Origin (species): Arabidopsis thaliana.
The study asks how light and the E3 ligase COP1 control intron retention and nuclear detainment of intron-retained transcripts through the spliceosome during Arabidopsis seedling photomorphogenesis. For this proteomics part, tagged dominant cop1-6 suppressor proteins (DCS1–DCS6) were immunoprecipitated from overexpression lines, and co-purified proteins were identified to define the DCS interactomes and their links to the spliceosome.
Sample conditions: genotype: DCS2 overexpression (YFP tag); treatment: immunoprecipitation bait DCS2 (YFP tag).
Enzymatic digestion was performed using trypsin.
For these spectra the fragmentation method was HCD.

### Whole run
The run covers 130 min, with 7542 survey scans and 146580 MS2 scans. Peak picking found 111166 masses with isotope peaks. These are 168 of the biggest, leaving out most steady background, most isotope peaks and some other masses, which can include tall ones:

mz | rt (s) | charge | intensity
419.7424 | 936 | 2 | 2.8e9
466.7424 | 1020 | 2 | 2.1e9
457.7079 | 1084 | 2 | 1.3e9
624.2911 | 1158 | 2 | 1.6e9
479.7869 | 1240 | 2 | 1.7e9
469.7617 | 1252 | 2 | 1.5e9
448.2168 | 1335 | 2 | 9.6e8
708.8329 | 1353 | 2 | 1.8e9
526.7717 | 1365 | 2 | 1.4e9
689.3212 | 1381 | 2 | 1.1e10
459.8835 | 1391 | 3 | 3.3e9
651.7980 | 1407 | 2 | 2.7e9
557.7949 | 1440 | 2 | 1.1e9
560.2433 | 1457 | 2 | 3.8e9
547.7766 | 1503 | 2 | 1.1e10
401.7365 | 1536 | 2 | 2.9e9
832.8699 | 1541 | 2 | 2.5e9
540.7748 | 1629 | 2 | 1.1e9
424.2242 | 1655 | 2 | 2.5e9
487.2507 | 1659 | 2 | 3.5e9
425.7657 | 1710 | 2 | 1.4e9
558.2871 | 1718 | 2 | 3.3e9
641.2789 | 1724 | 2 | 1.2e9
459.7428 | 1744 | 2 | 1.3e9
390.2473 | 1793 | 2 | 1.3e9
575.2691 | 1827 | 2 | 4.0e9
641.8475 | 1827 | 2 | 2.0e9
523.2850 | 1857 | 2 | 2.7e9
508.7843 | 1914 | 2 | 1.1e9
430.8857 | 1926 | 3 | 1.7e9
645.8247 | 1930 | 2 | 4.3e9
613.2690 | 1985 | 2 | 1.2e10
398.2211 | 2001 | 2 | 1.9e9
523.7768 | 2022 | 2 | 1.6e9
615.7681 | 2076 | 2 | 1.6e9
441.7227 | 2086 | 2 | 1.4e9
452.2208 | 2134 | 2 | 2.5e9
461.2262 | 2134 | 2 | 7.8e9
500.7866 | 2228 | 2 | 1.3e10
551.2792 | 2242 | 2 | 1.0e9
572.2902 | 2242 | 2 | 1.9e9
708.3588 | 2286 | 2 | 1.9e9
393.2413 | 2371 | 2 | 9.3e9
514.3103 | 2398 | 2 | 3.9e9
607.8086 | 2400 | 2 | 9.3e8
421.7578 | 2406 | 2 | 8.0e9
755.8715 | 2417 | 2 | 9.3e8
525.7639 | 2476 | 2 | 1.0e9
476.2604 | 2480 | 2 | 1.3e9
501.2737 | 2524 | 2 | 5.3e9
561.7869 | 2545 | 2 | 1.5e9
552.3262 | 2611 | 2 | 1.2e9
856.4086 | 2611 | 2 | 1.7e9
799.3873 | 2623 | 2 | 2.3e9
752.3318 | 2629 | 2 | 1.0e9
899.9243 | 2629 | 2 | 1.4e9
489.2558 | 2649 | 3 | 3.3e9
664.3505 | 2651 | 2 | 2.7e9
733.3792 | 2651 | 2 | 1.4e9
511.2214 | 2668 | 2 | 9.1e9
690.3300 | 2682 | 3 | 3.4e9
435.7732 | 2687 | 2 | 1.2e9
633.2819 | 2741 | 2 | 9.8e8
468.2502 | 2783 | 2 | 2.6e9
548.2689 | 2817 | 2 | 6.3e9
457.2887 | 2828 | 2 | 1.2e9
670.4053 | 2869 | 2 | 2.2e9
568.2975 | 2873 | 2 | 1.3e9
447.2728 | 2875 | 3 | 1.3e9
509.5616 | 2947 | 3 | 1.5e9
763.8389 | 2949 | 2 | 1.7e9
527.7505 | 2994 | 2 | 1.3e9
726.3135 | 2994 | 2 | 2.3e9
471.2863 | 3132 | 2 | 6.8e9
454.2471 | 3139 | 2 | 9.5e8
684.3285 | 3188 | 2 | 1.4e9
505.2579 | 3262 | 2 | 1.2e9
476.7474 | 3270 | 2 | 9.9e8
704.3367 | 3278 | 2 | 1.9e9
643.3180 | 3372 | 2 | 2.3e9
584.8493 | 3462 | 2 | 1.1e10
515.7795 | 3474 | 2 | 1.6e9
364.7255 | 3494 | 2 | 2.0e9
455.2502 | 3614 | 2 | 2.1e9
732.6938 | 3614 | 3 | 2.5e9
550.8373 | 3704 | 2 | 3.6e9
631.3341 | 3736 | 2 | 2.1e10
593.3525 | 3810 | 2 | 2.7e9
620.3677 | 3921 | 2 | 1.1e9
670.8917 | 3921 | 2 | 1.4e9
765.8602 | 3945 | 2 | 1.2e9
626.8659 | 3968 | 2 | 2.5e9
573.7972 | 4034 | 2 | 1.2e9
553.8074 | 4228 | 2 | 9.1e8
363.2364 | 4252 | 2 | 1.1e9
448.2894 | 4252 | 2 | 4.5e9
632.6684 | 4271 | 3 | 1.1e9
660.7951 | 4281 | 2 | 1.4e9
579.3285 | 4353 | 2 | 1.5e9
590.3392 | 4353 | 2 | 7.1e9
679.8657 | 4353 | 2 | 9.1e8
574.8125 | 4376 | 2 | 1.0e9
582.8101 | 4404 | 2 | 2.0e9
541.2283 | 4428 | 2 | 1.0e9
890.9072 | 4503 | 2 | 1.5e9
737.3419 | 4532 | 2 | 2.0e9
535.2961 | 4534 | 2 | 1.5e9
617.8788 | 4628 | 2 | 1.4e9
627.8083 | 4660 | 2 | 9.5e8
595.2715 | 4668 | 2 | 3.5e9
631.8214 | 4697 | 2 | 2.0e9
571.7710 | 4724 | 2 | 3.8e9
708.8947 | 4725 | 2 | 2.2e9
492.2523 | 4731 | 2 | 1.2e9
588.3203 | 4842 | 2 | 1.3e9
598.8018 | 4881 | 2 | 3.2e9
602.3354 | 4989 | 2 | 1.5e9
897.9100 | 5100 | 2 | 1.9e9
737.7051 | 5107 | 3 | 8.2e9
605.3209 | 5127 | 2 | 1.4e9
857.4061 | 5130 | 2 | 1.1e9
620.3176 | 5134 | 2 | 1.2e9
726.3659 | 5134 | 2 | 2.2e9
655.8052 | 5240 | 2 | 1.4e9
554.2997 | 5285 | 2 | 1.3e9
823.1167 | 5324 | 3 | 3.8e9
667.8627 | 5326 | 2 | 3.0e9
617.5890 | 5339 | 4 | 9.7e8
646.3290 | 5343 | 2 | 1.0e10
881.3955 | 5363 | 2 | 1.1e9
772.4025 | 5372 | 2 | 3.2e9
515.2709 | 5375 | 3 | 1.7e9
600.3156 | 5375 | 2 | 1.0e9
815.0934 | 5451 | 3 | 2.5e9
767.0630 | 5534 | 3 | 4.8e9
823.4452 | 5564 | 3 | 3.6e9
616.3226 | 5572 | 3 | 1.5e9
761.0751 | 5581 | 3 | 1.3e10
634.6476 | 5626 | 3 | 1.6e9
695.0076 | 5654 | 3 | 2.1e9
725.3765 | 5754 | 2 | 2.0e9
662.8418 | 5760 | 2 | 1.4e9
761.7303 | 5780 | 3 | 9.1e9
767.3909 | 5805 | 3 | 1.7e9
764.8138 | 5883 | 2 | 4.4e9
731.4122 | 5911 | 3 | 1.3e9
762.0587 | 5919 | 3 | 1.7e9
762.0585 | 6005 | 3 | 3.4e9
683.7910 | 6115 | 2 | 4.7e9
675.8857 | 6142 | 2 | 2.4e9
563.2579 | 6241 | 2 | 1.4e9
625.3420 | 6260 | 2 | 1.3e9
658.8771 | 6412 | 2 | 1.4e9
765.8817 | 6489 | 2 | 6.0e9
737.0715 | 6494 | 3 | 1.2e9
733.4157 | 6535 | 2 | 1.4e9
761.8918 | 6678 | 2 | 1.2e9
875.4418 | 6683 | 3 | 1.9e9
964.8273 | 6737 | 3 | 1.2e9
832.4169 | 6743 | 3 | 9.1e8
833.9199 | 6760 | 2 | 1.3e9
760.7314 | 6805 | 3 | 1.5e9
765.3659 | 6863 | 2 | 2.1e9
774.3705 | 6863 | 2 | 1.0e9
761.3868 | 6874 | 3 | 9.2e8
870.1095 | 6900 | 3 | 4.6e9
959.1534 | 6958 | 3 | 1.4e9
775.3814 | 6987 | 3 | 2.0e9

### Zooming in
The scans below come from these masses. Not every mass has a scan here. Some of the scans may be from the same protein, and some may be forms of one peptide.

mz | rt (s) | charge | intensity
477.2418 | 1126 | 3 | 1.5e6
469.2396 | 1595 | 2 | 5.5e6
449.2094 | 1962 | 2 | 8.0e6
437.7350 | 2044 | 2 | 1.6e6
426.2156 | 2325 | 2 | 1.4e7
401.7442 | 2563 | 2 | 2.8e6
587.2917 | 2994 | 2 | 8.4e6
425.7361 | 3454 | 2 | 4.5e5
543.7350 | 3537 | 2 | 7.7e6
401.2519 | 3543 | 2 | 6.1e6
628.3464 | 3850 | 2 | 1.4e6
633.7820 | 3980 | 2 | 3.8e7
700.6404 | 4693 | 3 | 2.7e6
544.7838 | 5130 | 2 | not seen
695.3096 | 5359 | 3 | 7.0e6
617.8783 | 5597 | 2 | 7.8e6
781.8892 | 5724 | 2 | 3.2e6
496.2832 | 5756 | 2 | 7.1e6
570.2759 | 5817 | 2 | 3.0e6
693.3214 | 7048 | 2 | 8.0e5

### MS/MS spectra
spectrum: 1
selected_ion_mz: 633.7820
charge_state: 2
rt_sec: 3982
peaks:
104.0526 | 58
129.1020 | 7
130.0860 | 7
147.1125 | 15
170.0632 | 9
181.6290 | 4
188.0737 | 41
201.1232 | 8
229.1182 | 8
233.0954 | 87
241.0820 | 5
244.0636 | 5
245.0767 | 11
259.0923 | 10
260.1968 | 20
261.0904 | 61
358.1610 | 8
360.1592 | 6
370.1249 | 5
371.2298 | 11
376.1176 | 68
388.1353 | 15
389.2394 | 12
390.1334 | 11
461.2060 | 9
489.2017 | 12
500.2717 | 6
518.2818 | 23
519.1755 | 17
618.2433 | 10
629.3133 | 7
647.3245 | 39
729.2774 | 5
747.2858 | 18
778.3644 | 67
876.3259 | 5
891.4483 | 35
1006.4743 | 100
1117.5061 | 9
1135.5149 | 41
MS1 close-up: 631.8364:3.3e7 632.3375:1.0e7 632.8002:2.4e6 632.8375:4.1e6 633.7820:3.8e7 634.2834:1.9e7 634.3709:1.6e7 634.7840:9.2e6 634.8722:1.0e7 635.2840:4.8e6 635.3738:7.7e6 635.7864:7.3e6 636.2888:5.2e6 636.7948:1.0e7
Leading candidate: MEDLMEEEIK
Conf.: high
Other candidates: nothing close
Protein: GMP synthase [glutamine-hydrolyzing] (At1g63660, Q9CAD1)
Ions assigned: 1006.4743 [y8] | 233.0954 [a2] | 376.1176 [b3] | 778.3644 [y6] | 261.0904 [b2] | 104.0526 [immonium M] | 1135.5149 [y9] | 647.3245 [y5] | 891.4483 [y7] | 518.2818 [y4] | 260.1968 [y2] | 519.1755 [int(MEEE)] | 388.1353 [int(EEE)] | 147.1125 [y1] | 489.2017 [b4] | 389.2394 [y3] | 390.1334 [int(MEE)] | 245.0767 [int(ED)] | 371.2298 [y3-H2O] | 259.0923 [int(EE)] | 461.2060 [a4] | 1117.5061 [y9-H2O] | 201.1232 [int(DL-CO)] | 358.1610 [int(EDL)] | 229.1182 [int(DL)] | 129.1020 [y1-H2O] | 629.3133 [y5-H2O] | 130.0860 [y1-NH3] | 360.1592 [int(DLM)] | 500.2717 [y4-H2O] | 370.1249 [int(EEE-H2O)] | 241.0820 [int(EE-H2O)]

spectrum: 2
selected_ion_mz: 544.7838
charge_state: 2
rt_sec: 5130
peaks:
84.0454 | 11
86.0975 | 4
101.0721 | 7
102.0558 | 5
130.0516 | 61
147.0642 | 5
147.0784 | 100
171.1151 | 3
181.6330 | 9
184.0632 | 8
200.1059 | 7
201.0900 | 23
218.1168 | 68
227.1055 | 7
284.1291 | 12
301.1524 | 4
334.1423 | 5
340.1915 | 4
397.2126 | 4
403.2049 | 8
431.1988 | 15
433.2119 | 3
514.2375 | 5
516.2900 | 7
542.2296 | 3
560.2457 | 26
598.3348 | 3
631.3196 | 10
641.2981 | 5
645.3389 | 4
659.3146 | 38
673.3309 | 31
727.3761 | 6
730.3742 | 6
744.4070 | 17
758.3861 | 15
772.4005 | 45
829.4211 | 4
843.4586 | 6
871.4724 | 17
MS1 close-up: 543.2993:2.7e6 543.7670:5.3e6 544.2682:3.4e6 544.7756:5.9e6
Leading candidate: LPEGFEVVAQ
Conf.: high
Other candidates: nothing close
Protein: GMP synthase [glutamine-hydrolyzing] (At1g63660, Q9CAD1)
Ions assigned: 147.0784 [y1] | 218.1168 [y2] | 130.0516 [y1-NH3] | 772.4005 [b7] | 659.3146 [int(PEGFEV)] | 673.3309 [b6] | 560.2457 [int(PEGFE)] | 201.0900 [y2-NH3] | 744.4070 [a7] | 871.4724 [b8] | 431.1988 [int(PEGF)] | 284.1291 [int(PEG)] | 84.0454 [immonium E-H2O] | 101.0721 [immonium Q] | 227.1055 [int(PE)] | 200.1059 [y2-H2O] | 334.1423 [int(EGF)] | 102.0558 [immonium E] | 86.0975 [immonium L/I] | 397.2126 [b4] | 340.1915 [b3] | 433.2119 [int(GFEV)] | 171.1151 [int(VA)]

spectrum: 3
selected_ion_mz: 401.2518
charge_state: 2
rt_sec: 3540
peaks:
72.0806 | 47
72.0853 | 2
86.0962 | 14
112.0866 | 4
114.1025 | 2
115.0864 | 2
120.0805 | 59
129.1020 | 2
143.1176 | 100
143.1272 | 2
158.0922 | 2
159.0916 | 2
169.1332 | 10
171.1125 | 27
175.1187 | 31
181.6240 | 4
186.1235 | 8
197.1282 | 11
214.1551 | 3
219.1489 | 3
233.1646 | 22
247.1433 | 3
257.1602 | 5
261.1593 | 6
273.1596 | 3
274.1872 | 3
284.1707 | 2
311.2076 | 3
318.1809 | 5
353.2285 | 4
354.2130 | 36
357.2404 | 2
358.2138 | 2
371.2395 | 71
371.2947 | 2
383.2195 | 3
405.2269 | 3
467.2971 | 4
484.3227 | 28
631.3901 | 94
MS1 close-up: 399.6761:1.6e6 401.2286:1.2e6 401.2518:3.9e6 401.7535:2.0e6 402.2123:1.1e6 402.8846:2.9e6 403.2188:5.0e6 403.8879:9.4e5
Leading candidate: AVFLPVR
Conf.: high
Other candidates: nothing close
Protein: GMP synthase [glutamine-hydrolyzing] (At1g63660, Q9CAD1)
Ions assigned: 143.1176 [a2] | 631.3901 [y5] | 371.2395 [y3] | 120.0805 [immonium F] | 72.0806 [immonium V] | 354.2130 [y3-NH3] | 175.1187 [y1] | 484.3227 [y4] | 171.1125 [b2] | 233.1646 [int(FL-CO)] | 86.0962 [immonium L/I] | 197.1282 [int(PV)] | 169.1332 [int(PV-CO)] | 261.1593 [int(FL)] | 318.1809 [b3] | 257.1602 [y2-NH3] | 112.0866 [immonium R-NH3] | 353.2285 [y3-H2O] | 467.2971 [y4-NH3] | 219.1489 [int(VF-CO)] | 247.1433 [int(VF)] | 274.1872 [y2] | 158.0922 [y1-NH3] | 358.2138 [int(FLP)]

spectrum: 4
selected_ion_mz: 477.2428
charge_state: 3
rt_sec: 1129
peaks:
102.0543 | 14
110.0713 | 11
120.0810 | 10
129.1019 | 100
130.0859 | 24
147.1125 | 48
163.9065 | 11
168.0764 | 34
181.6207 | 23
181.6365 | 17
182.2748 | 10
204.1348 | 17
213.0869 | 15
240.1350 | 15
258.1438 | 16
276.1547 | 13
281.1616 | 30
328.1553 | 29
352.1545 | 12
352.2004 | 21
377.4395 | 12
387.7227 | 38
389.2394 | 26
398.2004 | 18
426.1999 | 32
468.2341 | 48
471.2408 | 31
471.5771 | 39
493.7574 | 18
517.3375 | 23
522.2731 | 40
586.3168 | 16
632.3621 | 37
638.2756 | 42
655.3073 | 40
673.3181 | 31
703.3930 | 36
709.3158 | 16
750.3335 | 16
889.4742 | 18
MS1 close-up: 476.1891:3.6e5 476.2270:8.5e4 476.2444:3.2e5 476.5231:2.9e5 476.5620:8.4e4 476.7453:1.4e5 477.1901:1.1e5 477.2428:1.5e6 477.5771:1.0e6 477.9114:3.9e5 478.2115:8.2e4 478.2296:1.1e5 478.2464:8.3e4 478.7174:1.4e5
Leading candidate: EEKGPDAADKLEK
Conf.: high
Other candidates: nothing close
Protein: ATPase GET3B (GET3B, A1L4Y1)
Ions assigned: 129.1019 [y1-H2O] | 147.1125 [y1] | 638.2756 [b6-H2O] | 522.2731 [y10²⁺] | 471.5771 [prec-NH3³⁺] | 387.7227 [y7²⁺] | 632.3621 [y5] | 703.3930 [y6] | 426.1999 [b4-H2O] | 471.2408 [prec-H2O³⁺] | 389.2394 [y3] | 130.0859 [y1-NH3] | 517.3375 [y4] | 352.2004 [y6²⁺] | 889.4742 [y8] | 398.2004 [int(KGPD)] | 493.7574 [y9²⁺] | 586.3168 [y11²⁺] | 709.3158 [b7-H2O] | 258.1438 [y2-H2O] | 213.0869 [int(PD)] | 102.0543 [a1] | 276.1547 [y2]

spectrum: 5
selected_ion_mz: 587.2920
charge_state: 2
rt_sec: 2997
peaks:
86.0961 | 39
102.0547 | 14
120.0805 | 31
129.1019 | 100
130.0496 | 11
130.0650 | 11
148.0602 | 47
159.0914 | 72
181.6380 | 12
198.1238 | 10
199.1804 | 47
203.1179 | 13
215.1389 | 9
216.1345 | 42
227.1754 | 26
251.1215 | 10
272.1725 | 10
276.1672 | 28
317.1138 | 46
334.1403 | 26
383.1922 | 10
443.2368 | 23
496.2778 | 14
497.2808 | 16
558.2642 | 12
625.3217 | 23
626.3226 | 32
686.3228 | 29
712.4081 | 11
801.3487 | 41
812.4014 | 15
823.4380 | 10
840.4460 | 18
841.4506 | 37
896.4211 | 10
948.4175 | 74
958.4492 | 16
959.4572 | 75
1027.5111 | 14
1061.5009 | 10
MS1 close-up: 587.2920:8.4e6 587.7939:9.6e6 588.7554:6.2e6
Leading candidate: SKPPSTIEWE
Conf.: medium
Other candidates: nothing close
Protein: GMP synthase [glutamine-hydrolyzing] (At1g63660, Q9CAD1), if the peptide is right
Ions assigned: 159.0914 [immonium W] | 148.0602 [y1] | 216.1345 [b2] | 86.0961 [immonium L/I] | 334.1403 [y2] | 625.3217 [int(PPSTIE)] | 840.4460 [b8] | 958.4492 [y8] | 102.0547 [immonium E] | 496.2778 [int(PPSTI)] | 130.0496 [y1-H2O] | 198.1238 [b2-H2O] | 383.1922 [int(PPST)]

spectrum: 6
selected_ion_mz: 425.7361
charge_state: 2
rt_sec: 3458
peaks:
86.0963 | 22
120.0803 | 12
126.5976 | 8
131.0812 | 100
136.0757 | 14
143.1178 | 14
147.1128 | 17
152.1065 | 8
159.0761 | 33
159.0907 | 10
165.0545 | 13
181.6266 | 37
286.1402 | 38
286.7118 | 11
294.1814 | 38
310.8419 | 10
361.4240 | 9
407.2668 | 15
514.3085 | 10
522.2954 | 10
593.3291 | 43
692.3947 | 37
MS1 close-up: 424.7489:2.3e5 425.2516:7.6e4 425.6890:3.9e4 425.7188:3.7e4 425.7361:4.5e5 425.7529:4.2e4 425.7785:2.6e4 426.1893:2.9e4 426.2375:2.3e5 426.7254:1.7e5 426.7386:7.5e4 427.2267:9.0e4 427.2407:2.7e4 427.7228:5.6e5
Leading candidate: SAVADIFK
Conf.: high
Other candidates: nothing close
Protein: 5'-adenylylsulfate reductase 1, chloroplastic (APR1, P92979)
Ions assigned: 131.0812 [a2] | 593.3291 [y5] | 294.1814 [y2] | 286.1402 [int(VAD)] | 692.3947 [y6] | 159.0761 [b2] | 86.0963 [immonium L/I] | 147.1128 [y1] | 407.2668 [y3] | 120.0803 [immonium F] | 522.2954 [y4]

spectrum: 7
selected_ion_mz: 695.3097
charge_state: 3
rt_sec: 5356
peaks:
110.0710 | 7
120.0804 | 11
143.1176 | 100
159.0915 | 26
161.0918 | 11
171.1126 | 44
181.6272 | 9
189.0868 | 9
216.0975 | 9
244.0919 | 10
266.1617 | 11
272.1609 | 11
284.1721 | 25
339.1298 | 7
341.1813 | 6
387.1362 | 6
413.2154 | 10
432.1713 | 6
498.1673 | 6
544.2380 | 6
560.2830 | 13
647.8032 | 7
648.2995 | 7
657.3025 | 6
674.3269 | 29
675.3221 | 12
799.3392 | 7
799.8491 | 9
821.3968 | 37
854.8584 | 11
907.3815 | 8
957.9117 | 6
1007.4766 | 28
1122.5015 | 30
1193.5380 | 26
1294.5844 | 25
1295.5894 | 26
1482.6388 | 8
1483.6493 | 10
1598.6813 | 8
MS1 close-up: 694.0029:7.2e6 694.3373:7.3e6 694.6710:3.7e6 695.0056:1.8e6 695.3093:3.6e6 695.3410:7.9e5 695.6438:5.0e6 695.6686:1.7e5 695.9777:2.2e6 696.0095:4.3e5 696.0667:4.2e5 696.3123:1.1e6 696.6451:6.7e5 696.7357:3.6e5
Leading candidate: AVTSQDGMTADWFNFEHK
Conf.: high
Other candidates: nothing close
Protein: GMP synthase [glutamine-hydrolyzing] (At1g63660, Q9CAD1)
Ions assigned: 143.1176 [a2] | 171.1126 [b2] | 821.3968 [y6] | 1122.5015 [y8] | 674.3269 [y5] | 1007.4766 [y7] | 1193.5380 [y9] | 1295.5894 [y10 iso1] | 159.0915 [immonium W] | 284.1721 [y2] | 1294.5844 [y10] | 560.2830 [y4] | 120.0804 [immonium F] | 266.1617 [y2-H2O] | 854.8584 [y14-NH3²⁺] | 161.0918 [int(TS-CO)] | 272.1609 [b3] | 413.2154 [y3] | 244.0919 [int(QD)] | 1483.6493 [y12 iso1] | 216.0975 [int(SQ)] | 189.0868 [int(TS)] | 1482.6388 [y12] | 648.2995 [y10²⁺ iso1] | 799.3392 [y13²⁺] | 110.0710 [immonium H] | 647.8032 [y10²⁺] | 432.1713 [int(TSQD)] | 657.3025 [y5-NH3] | 341.1813 [b4-H2O]

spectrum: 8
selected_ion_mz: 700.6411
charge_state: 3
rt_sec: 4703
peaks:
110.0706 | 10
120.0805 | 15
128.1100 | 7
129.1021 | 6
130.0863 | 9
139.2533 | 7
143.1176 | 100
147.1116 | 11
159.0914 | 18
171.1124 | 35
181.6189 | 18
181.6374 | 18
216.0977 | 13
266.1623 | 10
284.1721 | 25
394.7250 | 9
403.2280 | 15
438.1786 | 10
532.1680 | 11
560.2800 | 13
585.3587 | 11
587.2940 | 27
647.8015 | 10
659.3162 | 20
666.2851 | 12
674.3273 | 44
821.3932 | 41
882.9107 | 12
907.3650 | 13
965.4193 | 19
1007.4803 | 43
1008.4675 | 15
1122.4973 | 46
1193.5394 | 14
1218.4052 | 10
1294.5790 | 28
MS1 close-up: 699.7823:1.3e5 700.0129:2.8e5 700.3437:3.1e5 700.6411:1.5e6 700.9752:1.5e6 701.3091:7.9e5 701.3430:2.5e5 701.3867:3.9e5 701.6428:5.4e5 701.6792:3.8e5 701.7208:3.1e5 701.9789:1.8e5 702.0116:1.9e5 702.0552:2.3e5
Against scan 7, this peptide measures about 15.99 Da heavier. Shared peaks include scan 7's y4, y5, y6, y7, y8, y9, y10 and y10²⁺.
Leading candidate: AVTSQDGM(+15.99)TADWFNFEHK
Conf.: high
Other candidates: nothing close
Protein: GMP synthase [glutamine-hydrolyzing] (At1g63660, Q9CAD1)
Ions assigned: 143.1176 [a2] | 1122.4973 [y8] | 674.3273 [y5] | 1007.4803 [y7] | 821.3932 [y6] | 171.1124 [b2] | 1294.5790 [y10] | 284.1721 [y2] | 965.4193 [y16²⁺] | 159.0914 [immonium W] | 120.0805 [immonium F] | 1193.5394 [y9] | 216.0977 [int(SQ)] | 560.2800 [y4] | 907.3650 [b9] | 147.1116 [y1] | 647.8015 [y10²⁺] | 110.0706 [immonium H] | 266.1623 [y2-H2O] | 130.0863 [y1-NH3] | 129.1021 [y1-H2O]

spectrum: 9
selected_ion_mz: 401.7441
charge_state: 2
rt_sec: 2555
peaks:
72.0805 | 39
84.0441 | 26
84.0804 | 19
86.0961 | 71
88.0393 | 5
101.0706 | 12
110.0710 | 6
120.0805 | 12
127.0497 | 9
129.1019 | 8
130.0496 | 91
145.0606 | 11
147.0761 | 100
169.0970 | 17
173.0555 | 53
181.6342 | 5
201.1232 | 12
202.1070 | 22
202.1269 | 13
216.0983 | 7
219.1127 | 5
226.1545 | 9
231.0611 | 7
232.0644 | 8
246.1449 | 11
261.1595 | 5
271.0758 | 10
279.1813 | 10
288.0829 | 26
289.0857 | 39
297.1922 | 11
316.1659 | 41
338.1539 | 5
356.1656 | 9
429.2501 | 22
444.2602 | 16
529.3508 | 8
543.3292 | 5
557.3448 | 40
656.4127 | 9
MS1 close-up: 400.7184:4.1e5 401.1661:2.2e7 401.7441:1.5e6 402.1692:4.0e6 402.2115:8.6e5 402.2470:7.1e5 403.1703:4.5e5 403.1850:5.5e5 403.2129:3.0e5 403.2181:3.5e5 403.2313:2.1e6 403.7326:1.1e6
Leading candidate: KPAFLVQ
Conf.: fairly high
Other candidates: nothing close
Protein: GMP synthase [glutamine-hydrolyzing] (At1g63660, Q9CAD1)
Ions assigned: 147.0761 [y1] | 130.0496 [y1-NH3] | 86.0961 [immonium L/I] | 316.1659 [int(PAF)] | 557.3448 [b5] | 72.0805 [immonium V] | 84.0441 [immonium Q-NH3] | 429.2501 [int(PAFL)] | 84.0804 [immonium K-NH3] | 169.0970 [int(PA)] | 444.2602 [b4] | 120.0805 [immonium F] | 101.0706 [immonium Q] | 246.1449 [y2] | 297.1922 [b3] | 656.4127 [b6] | 226.1545 [b2] | 529.3508 [a5] | 219.1127 [int(AF)] | 261.1595 [int(FL)]

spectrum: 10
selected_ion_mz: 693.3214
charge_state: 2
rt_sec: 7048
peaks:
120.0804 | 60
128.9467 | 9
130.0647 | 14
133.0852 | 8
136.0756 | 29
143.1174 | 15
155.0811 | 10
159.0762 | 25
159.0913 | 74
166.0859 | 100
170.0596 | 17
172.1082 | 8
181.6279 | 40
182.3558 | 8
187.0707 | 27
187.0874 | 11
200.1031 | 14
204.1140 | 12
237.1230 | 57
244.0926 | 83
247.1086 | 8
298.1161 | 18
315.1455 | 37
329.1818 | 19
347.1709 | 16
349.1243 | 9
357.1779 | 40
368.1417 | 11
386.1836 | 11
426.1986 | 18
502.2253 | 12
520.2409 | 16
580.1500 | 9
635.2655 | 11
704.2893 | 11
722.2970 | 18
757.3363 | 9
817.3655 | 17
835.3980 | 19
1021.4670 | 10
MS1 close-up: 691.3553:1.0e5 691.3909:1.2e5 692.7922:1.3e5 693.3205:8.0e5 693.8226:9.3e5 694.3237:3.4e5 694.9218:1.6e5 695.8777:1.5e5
Leading candidate: DAGLYDSIWQAF
Conf.: high
Other candidates: nothing close
Protein: GMP synthase [glutamine-hydrolyzing] (At1g63660, Q9CAD1)
Ions assigned: 166.0859 [y1] | 244.0926 [b3] | 159.0913 [immonium W] | 120.0804 [immonium F] | 237.1230 [y2] | 357.1779 [b4] | 315.1455 [int(WQ)] | 136.0756 [immonium Y] | 187.0707 [b2] | 159.0762 [a2] | 329.1818 [a4] | 722.2970 [b7] | 817.3655 [b8-H2O] | 520.2409 [b5] | 347.1709 [y3-H2O] | 200.1031 [int(QA)] | 502.2253 [b5-H2O] | 386.1836 [int(WQA)] | 704.2893 [b7-H2O] | 635.2655 [b6] | 1021.4670 [b9] | 172.1082 [int(QA-CO)]

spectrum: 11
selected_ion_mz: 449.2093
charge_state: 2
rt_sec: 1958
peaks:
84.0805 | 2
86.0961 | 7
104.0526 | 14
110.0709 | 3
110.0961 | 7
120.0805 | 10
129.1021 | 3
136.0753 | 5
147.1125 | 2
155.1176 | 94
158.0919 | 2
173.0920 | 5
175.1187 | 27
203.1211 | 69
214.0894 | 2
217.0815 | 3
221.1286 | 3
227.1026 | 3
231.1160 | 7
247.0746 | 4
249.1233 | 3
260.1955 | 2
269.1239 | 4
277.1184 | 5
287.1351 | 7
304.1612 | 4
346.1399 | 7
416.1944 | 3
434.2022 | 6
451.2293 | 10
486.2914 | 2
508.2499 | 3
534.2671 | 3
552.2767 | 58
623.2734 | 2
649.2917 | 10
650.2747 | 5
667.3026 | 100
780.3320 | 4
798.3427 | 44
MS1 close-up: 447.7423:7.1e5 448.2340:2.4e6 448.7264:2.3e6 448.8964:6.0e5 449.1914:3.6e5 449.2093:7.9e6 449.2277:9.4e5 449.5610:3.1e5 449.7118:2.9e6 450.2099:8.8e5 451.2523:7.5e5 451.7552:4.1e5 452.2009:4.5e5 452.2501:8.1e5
Leading candidate: VMDTFER
Conf.: high
Other candidates: nothing close
Protein: GMP synthase [glutamine-hydrolyzing] (At1g63660, Q9CAD1)
Ions assigned: 667.3026 [y5] | 203.1211 [a2] | 552.2767 [y4] | 798.3427 [y6] | 175.1187 [y1] | 104.0526 [immonium M] | 120.0805 [immonium F] | 649.2917 [y5-H2O] | 451.2293 [y3] | 287.1351 [y2-NH3] | 346.1399 [b3] | 231.1160 [b2] | 434.2022 [y3-NH3] | 277.1184 [int(FE)] | 650.2747 [y5-NH3] | 247.0746 [int(MD)] | 780.3320 [y6-H2O] | 304.1612 [y2] | 217.0815 [int(DT)] | 249.1233 [int(TF)] | 534.2671 [y4-H2O] | 221.1286 [int(TF-CO)] | 158.0919 [y1-NH3]

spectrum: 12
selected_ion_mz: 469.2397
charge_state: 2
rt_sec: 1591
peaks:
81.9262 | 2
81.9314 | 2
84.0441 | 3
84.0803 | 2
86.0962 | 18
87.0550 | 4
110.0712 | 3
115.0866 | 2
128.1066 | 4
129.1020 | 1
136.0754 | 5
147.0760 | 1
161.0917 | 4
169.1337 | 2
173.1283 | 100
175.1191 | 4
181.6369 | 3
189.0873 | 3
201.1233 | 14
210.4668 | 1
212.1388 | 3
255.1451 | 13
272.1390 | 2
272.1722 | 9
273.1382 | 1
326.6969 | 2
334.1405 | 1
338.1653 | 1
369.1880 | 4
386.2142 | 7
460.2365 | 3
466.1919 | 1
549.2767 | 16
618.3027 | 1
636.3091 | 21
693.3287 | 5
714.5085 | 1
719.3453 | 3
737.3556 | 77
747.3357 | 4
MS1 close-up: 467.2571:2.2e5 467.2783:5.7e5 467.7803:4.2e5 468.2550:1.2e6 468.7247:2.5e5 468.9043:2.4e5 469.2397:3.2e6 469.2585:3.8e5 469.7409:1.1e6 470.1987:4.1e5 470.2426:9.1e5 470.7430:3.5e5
Leading candidate: SITSYNPR
Conf.: high
Other candidates: nothing close
Protein: GMP synthase [glutamine-hydrolyzing] (At1g63660, Q9CAD1)
Ions assigned: 173.1283 [a2] | 737.3556 [y6] | 636.3091 [y5] | 86.0962 [immonium L/I] | 549.2767 [y4] | 201.1233 [b2] | 255.1451 [y2-NH3] | 272.1722 [y2] | 386.2142 [y3] | 136.0754 [immonium Y] | 161.0917 [int(TS-CO)] | 175.1191 [y1] | 87.0550 [immonium N] | 189.0873 [int(TS)] | 460.2365 [prec-H2O²⁺] | 719.3453 [y6-H2O] | 466.1919 [int(TSYN)] | 618.3027 [y5-H2O]

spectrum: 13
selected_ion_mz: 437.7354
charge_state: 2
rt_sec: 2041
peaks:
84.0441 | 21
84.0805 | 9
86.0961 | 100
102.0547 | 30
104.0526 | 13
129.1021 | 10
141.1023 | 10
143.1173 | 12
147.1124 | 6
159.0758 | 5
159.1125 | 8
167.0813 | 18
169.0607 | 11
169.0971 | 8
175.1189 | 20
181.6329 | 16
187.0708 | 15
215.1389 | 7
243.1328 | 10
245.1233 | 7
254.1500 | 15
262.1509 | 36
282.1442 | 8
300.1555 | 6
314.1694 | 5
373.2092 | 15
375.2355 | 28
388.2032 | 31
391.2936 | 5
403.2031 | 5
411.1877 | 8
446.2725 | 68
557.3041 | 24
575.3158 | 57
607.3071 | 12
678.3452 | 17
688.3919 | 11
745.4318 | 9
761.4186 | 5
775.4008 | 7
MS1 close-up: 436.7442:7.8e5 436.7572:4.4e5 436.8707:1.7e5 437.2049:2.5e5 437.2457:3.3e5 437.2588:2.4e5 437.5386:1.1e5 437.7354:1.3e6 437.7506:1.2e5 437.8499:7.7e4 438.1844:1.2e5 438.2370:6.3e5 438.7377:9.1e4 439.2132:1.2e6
Leading candidate: EGLEAISR
Conf.: high
Other candidates: nothing close
Protein: hypothetical protein (AT9943_LOCUS8886, A0A7G2EIF1)
Ions assigned: 86.0961 [immonium L/I] | 446.2725 [y4] | 575.3158 [y5] | 262.1509 [y2] | 102.0547 [a1] | 375.2355 [y3] | 557.3041 [y5-H2O] | 84.0441 [immonium E-H2O] | 175.1189 [y1] | 373.2092 [y7²⁺] | 187.0708 [b2] | 688.3919 [y6] | 169.0607 [b2-H2O] | 243.1328 [int(LE)] | 282.1442 [b3-H2O] | 411.1877 [b4-H2O] | 215.1389 [int(LE-CO)] | 245.1233 [y2-NH3] | 300.1555 [b3] | 159.0758 [a2] | 314.1694 [int(LEA)]

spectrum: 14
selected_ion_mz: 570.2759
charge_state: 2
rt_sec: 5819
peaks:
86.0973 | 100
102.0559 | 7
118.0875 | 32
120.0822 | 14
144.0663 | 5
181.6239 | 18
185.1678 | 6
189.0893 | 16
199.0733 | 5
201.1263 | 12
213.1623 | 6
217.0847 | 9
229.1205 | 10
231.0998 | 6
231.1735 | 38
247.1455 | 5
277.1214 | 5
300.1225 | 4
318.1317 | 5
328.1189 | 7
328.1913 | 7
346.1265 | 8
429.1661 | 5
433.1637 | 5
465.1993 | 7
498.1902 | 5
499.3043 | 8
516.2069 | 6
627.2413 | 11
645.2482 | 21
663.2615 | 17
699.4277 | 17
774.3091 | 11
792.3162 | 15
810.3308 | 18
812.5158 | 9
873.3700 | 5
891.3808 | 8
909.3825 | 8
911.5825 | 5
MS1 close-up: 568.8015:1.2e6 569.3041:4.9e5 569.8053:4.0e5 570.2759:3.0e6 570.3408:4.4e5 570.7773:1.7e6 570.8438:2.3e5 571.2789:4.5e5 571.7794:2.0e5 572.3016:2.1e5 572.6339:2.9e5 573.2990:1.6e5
Leading candidate: DTESTEFVIV
Conf.: high
Other candidates: nothing close
Protein: ATPase GET3B (GET3B, A1L4Y1)
Ions assigned: 86.0973 [immonium L/I] | 231.1735 [y2] | 118.0875 [y1] | 645.2482 [b6-H2O] | 810.3308 [b7] | 663.2615 [b6] | 189.0893 [a2] | 792.3162 [b7-H2O] | 120.0822 [immonium F] | 217.0847 [b2] | 346.1265 [b3] | 909.3825 [b8] | 891.3808 [b8-H2O] | 102.0559 [immonium E] | 328.1189 [b3-H2O] | 231.0998 [int(TE)] | 516.2069 [b5-H2O] | 213.1623 [y2-H2O] | 199.0733 [b2-H2O] | 433.1637 [b4] | 277.1214 [int(EF)] | 318.1317 [a3] | 247.1455 [int(FV)]

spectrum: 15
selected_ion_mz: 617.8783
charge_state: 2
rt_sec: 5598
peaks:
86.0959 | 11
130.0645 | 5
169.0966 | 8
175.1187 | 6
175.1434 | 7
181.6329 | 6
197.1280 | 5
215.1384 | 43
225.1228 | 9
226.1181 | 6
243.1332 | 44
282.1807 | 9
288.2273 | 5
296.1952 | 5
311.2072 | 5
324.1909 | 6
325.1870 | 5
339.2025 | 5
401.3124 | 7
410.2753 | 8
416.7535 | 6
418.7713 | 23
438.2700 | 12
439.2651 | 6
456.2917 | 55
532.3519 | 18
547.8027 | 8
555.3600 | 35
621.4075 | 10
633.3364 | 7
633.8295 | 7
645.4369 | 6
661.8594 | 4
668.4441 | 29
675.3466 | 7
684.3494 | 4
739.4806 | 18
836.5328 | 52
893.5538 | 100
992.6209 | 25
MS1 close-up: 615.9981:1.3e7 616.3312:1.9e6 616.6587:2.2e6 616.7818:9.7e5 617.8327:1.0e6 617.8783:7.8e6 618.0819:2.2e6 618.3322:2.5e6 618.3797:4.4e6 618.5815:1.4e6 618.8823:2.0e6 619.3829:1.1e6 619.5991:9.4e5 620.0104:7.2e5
Leading candidate: ELVGPALVPALR
Conf.: high
Other candidates: nothing close
Protein: Probable UDP-arabinopyranose mutase 5 (RGP5, Q9FFD2)
Ions assigned: 893.5538 [y9] | 456.2917 [y4] | 836.5328 [y8] | 243.1332 [b2] | 215.1384 [a2] | 555.3600 [y5] | 668.4441 [y6] | 992.6209 [y10] | 418.7713 [y8²⁺] | 739.4806 [y7] | 86.0959 [immonium L/I] | 225.1228 [b2-H2O] | 282.1807 [int(PAL)] | 169.0966 [int(PA)] | 226.1181 [int(GPA)] | 175.1187 [y1] | 439.2651 [y4-NH3] | 324.1909 [b3-H2O] | 197.1280 [int(VP)] | 339.2025 [int(GPAL)] | 325.1870 [int(VGPA)]

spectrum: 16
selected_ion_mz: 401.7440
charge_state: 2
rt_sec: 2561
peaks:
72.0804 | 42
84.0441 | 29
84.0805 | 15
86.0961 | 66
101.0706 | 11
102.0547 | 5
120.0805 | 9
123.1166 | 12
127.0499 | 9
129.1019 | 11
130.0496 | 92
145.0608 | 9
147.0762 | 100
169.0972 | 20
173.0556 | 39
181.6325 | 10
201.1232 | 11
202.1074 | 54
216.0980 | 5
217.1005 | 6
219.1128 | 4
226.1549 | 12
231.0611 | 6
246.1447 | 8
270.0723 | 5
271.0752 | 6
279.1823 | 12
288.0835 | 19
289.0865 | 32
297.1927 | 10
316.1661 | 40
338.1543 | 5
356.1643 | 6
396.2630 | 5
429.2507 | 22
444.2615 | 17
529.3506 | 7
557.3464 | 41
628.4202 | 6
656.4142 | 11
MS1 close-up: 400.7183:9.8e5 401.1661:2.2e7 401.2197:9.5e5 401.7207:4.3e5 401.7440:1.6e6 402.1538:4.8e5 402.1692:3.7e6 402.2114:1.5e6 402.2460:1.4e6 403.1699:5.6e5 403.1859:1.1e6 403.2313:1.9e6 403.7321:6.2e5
Same precursor as scan 9 and at about the same time. Shared peaks include that scan's b2, b3, b4, b5, b6, y1 and y2.
Leading candidate: KPAFLVQ
Conf.: fairly high
Other candidates: nothing close
Protein: GMP synthase [glutamine-hydrolyzing] (At1g63660, Q9CAD1)
Ions assigned: 147.0762 [y1] | 130.0496 [y1-NH3] | 86.0961 [immonium L/I] | 72.0804 [immonium V] | 557.3464 [b5] | 316.1661 [int(PAF)] | 84.0441 [immonium Q-NH3] | 429.2507 [int(PAFL)] | 169.0972 [int(PA)] | 444.2615 [b4] | 84.0805 [immonium K-NH3] | 279.1823 [b3-H2O] | 226.1549 [b2] | 656.4142 [b6] | 101.0706 [immonium Q] | 297.1927 [b3] | 120.0805 [immonium F] | 246.1447 [y2] | 529.3506 [a5] | 628.4202 [a6] | 219.1128 [int(AF)]

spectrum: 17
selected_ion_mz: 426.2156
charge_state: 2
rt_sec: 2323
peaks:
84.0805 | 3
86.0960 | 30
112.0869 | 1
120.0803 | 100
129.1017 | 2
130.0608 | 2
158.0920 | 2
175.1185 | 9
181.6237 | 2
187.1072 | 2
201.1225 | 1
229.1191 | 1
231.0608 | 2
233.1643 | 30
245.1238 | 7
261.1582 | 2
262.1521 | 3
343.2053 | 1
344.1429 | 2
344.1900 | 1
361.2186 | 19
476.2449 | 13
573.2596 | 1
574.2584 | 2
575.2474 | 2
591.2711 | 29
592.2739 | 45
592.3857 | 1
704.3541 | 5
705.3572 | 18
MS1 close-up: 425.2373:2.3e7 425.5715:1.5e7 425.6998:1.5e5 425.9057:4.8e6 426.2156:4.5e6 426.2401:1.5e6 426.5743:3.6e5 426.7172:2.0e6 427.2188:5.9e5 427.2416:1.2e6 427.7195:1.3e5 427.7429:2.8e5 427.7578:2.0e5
Leading candidate: FLDDVSR
Conf.: high
Other candidates: nothing close
Protein: GMP synthase [glutamine-hydrolyzing] (At1g63660, Q9CAD1)
Ions assigned: 120.0803 [immonium F] | 86.0960 [immonium L/I] | 233.1643 [a2] | 591.2711 [y5] | 361.2186 [y3] | 476.2449 [y4] | 175.1185 [y1] | 245.1238 [y2-NH3] | 704.3541 [y6] | 262.1521 [y2] | 261.1582 [b2] | 158.0920 [y1-NH3] | 187.1072 [int(VS)] | 344.1429 [int(LDD)] | 231.0608 [int(DD)] | 573.2596 [y5-H2O] | 343.2053 [y3-H2O] | 201.1225 [int(LD-CO)] | 229.1191 [int(LD)] | 112.0869 [immonium R-NH3] | 344.1900 [y3-NH3]

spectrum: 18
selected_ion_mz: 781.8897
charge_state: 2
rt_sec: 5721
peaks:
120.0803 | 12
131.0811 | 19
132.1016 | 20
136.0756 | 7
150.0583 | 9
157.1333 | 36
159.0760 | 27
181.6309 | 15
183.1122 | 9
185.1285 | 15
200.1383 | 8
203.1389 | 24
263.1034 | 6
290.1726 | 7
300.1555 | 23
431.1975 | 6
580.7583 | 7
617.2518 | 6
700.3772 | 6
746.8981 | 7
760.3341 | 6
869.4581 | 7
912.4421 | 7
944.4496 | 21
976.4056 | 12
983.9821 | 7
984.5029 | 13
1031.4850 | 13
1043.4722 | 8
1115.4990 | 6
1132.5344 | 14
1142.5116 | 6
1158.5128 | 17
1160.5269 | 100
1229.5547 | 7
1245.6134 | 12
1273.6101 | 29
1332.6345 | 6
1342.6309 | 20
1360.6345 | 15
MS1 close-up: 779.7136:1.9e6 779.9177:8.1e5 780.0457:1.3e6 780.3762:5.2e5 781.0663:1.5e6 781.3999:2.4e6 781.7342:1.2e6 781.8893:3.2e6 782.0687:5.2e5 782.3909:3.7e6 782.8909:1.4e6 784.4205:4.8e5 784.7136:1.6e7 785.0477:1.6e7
Leading candidate: ALDMIREDSELSAL
Conf.: high
Other candidates: nothing close
Protein: ATPase GET3B (GET3B, A1L4Y1)
Ions assigned: 1160.5269 [b10] | 157.1333 [a2] | 1273.6101 [b11] | 159.0760 [int(SA)] | 203.1389 [y2] | 300.1555 [b3] | 944.4496 [b8] | 1342.6309 [b12-H2O] | 132.1016 [y1] | 131.0811 [int(SA-CO)] | 185.1285 [b2] | 1360.6345 [b12] | 1132.5344 [a10] | 1031.4850 [b9] | 1245.6134 [y11-H2O] | 290.1726 [y3] | 580.7583 [b10²⁺] | 1142.5116 [b10-H2O] | 700.3772 [b6] | 431.1975 [b4]

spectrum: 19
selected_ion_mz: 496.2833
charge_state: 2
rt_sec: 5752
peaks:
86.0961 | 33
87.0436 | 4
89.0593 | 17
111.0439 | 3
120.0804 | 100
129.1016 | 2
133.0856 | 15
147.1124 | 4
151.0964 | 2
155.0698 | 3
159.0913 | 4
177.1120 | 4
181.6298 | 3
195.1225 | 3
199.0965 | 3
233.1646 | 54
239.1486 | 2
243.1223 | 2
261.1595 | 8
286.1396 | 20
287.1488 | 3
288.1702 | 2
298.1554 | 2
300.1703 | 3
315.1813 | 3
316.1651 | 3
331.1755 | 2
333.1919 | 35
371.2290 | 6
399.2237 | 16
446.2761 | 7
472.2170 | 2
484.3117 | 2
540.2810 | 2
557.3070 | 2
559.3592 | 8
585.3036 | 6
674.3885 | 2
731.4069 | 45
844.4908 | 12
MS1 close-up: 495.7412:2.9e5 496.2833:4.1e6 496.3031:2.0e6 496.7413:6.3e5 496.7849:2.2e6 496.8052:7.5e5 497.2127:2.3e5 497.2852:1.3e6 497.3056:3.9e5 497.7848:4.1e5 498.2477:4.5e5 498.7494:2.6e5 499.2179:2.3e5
Leading candidate: FLGDIIWK
Conf.: high
Other candidates: nothing close
Protein: ATPase GET3B (GET3B, A1L4Y1)
Ions assigned: 120.0804 [immonium F] | 233.1646 [a2] | 731.4069 [y6] | 333.1919 [y2] | 86.0961 [immonium L/I] | 286.1396 [int(LGD)] | 399.2237 [int(LGDI)] | 844.4908 [y7] | 261.1595 [b2] | 559.3592 [y4] | 446.2761 [y3] | 147.1124 [y1] | 159.0913 [immonium W] | 316.1651 [y2-NH3] | 300.1703 [b3-H2O] | 315.1813 [y2-H2O] | 674.3885 [y5] | 129.1016 [y1-H2O]

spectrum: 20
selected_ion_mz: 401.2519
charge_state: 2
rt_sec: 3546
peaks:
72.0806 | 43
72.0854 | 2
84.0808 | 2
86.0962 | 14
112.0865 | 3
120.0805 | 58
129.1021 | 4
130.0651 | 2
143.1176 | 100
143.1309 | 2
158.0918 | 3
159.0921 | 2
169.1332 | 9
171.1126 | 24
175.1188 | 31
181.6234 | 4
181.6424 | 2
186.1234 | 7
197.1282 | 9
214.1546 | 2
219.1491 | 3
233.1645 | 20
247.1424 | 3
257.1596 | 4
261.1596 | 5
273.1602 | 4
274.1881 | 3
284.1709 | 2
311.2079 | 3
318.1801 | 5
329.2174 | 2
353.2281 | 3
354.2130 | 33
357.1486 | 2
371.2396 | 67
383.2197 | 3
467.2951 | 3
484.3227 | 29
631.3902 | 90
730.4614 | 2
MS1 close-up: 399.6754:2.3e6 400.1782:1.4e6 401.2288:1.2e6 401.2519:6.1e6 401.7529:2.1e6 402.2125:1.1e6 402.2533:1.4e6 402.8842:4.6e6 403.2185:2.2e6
Same precursor as scan 3 and at about the same time. The peaks in common include that scan's b2, b3, y1, y2, y3, y4 and y5.
Leading candidate: AVFLPVR
Conf.: high
Other candidates: nothing close
Protein: GMP synthase [glutamine-hydrolyzing] (At1g63660, Q9CAD1)
Ions assigned: 143.1176 [a2] | 631.3902 [y5] | 371.2396 [y3] | 120.0805 [immonium F] | 72.0806 [immonium V] | 354.2130 [y3-NH3] | 175.1188 [y1] | 484.3227 [y4] | 171.1126 [b2] | 233.1645 [int(FL-CO)] | 86.0962 [immonium L/I] | 169.1332 [int(PV-CO)] | 197.1282 [int(PV)] | 261.1596 [int(FL)] | 318.1801 [b3] | 257.1596 [y2-NH3] | 219.1491 [int(VF-CO)] | 112.0865 [immonium R-NH3] | 467.2951 [y4-NH3] | 158.0918 [y1-NH3] | 274.1881 [y2] | 353.2281 [y3-H2O] | 247.1424 [int(VF)] | 730.4614 [y6]

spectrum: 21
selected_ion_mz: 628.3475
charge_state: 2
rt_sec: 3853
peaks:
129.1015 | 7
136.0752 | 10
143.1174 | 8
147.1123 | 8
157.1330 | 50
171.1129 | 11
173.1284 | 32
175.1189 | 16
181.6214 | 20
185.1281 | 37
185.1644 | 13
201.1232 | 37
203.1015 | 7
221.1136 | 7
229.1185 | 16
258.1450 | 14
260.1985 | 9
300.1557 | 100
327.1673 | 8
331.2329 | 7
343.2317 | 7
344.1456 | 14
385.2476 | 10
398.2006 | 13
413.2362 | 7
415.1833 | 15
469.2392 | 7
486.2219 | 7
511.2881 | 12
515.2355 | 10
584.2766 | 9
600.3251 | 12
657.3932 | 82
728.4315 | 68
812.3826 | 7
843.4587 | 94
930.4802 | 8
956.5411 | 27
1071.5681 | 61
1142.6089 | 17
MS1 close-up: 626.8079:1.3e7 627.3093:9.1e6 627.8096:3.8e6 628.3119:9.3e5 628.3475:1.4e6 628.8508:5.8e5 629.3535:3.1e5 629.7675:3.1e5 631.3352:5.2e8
Leading candidate: LADLDAPTQALK
Conf.: high
Other candidates: nothing close
Protein: Probable UDP-arabinopyranose mutase 5 (RGP5, Q9FFD2)
Ions assigned: 300.1557 [b3] | 843.4587 [y8] | 657.3932 [y6] | 728.4315 [y7] | 1071.5681 [y10] | 157.1330 [a2] | 201.1232 [int(DL-CO)] | 185.1281 [b2] | 956.5411 [y9] | 1142.6089 [y11] | 229.1185 [int(DL)] | 415.1833 [int(ADLD)] | 344.1456 [int(DLD)] | 398.2006 [int(APTQ)] | 511.2881 [int(PTQAL)] | 385.2476 [a4] | 260.1985 [y2] | 327.1673 [int(PTQ)] | 147.1123 [y1] | 331.2329 [y3] | 413.2362 [b4] | 129.1015 [y1-H2O]

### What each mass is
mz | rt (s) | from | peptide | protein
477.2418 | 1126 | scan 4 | EEKGPDAADKLEK | GET3B
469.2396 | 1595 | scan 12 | SITSYNPR | GMP synthase [glutamine-hydrolyzing] (Q9CAD1)
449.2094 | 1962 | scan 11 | VMDTFER | GMP synthase [glutamine-hydrolyzing] (Q9CAD1)
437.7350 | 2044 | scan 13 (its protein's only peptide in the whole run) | EGLEAISR | hypothetical protein (A0A7G2EIF1) (rests on one peptide)
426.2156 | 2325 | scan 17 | FLDDVSR | GMP synthase [glutamine-hydrolyzing] (Q9CAD1)
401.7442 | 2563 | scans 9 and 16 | KPAFLVQ | GMP synthase [glutamine-hydrolyzing] (Q9CAD1)
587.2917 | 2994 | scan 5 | SKPPSTIEWE (uncertain) | GMP synthase [glutamine-hydrolyzing] (Q9CAD1), if the peptide is right
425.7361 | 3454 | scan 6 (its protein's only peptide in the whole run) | SAVADIFK | APR1 (rests on one peptide)
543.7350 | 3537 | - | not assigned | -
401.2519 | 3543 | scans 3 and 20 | AVFLPVR | GMP synthase [glutamine-hydrolyzing] (Q9CAD1)
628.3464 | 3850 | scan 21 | LADLDAPTQALK | RGP5
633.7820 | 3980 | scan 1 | MEDLMEEEIK | GMP synthase [glutamine-hydrolyzing] (Q9CAD1)
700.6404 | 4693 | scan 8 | AVTSQDGM(+15.99)TADWFNFEHK | GMP synthase [glutamine-hydrolyzing] (Q9CAD1)
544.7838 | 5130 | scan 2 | LPEGFEVVAQ | GMP synthase [glutamine-hydrolyzing] (Q9CAD1)
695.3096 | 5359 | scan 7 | AVTSQDGMTADWFNFEHK | GMP synthase [glutamine-hydrolyzing] (Q9CAD1)
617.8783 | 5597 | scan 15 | ELVGPALVPALR | RGP5
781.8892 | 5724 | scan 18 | ALDMIREDSELSAL | GET3B
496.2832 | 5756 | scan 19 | FLGDIIWK | GET3B
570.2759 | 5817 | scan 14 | DTESTEFVIV | GET3B
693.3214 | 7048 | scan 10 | DAGLYDSIWQAF | GMP synthase [glutamine-hydrolyzing] (Q9CAD1)

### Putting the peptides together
- Scans 1, 2, 3, 7, 8, 9, 10, 11, 12, 16, 17 and 20: 9 peptides of GMP synthase [glutamine-hydrolyzing] (At1g63660, Q9CAD1). These scans cover residues 46-53, 149-158, 209-218, 273-279, 333-339, 446-464 and 483-507 of its 534 residues. Scan 5 may belong here too.
- Scans 4, 14, 18 and 19: 4 peptides of ATPase GET3B (GET3B, A1L4Y1). These scans cover residues 282-294, 308-317, 371-384 and 404-411 of its 411 residues.
- Scans 15 and 21: 2 peptides of Probable UDP-arabinopyranose mutase 5 (RGP5, Q9FFD2). These scans cover residues 170-181 and 214-225 of its 348 residues.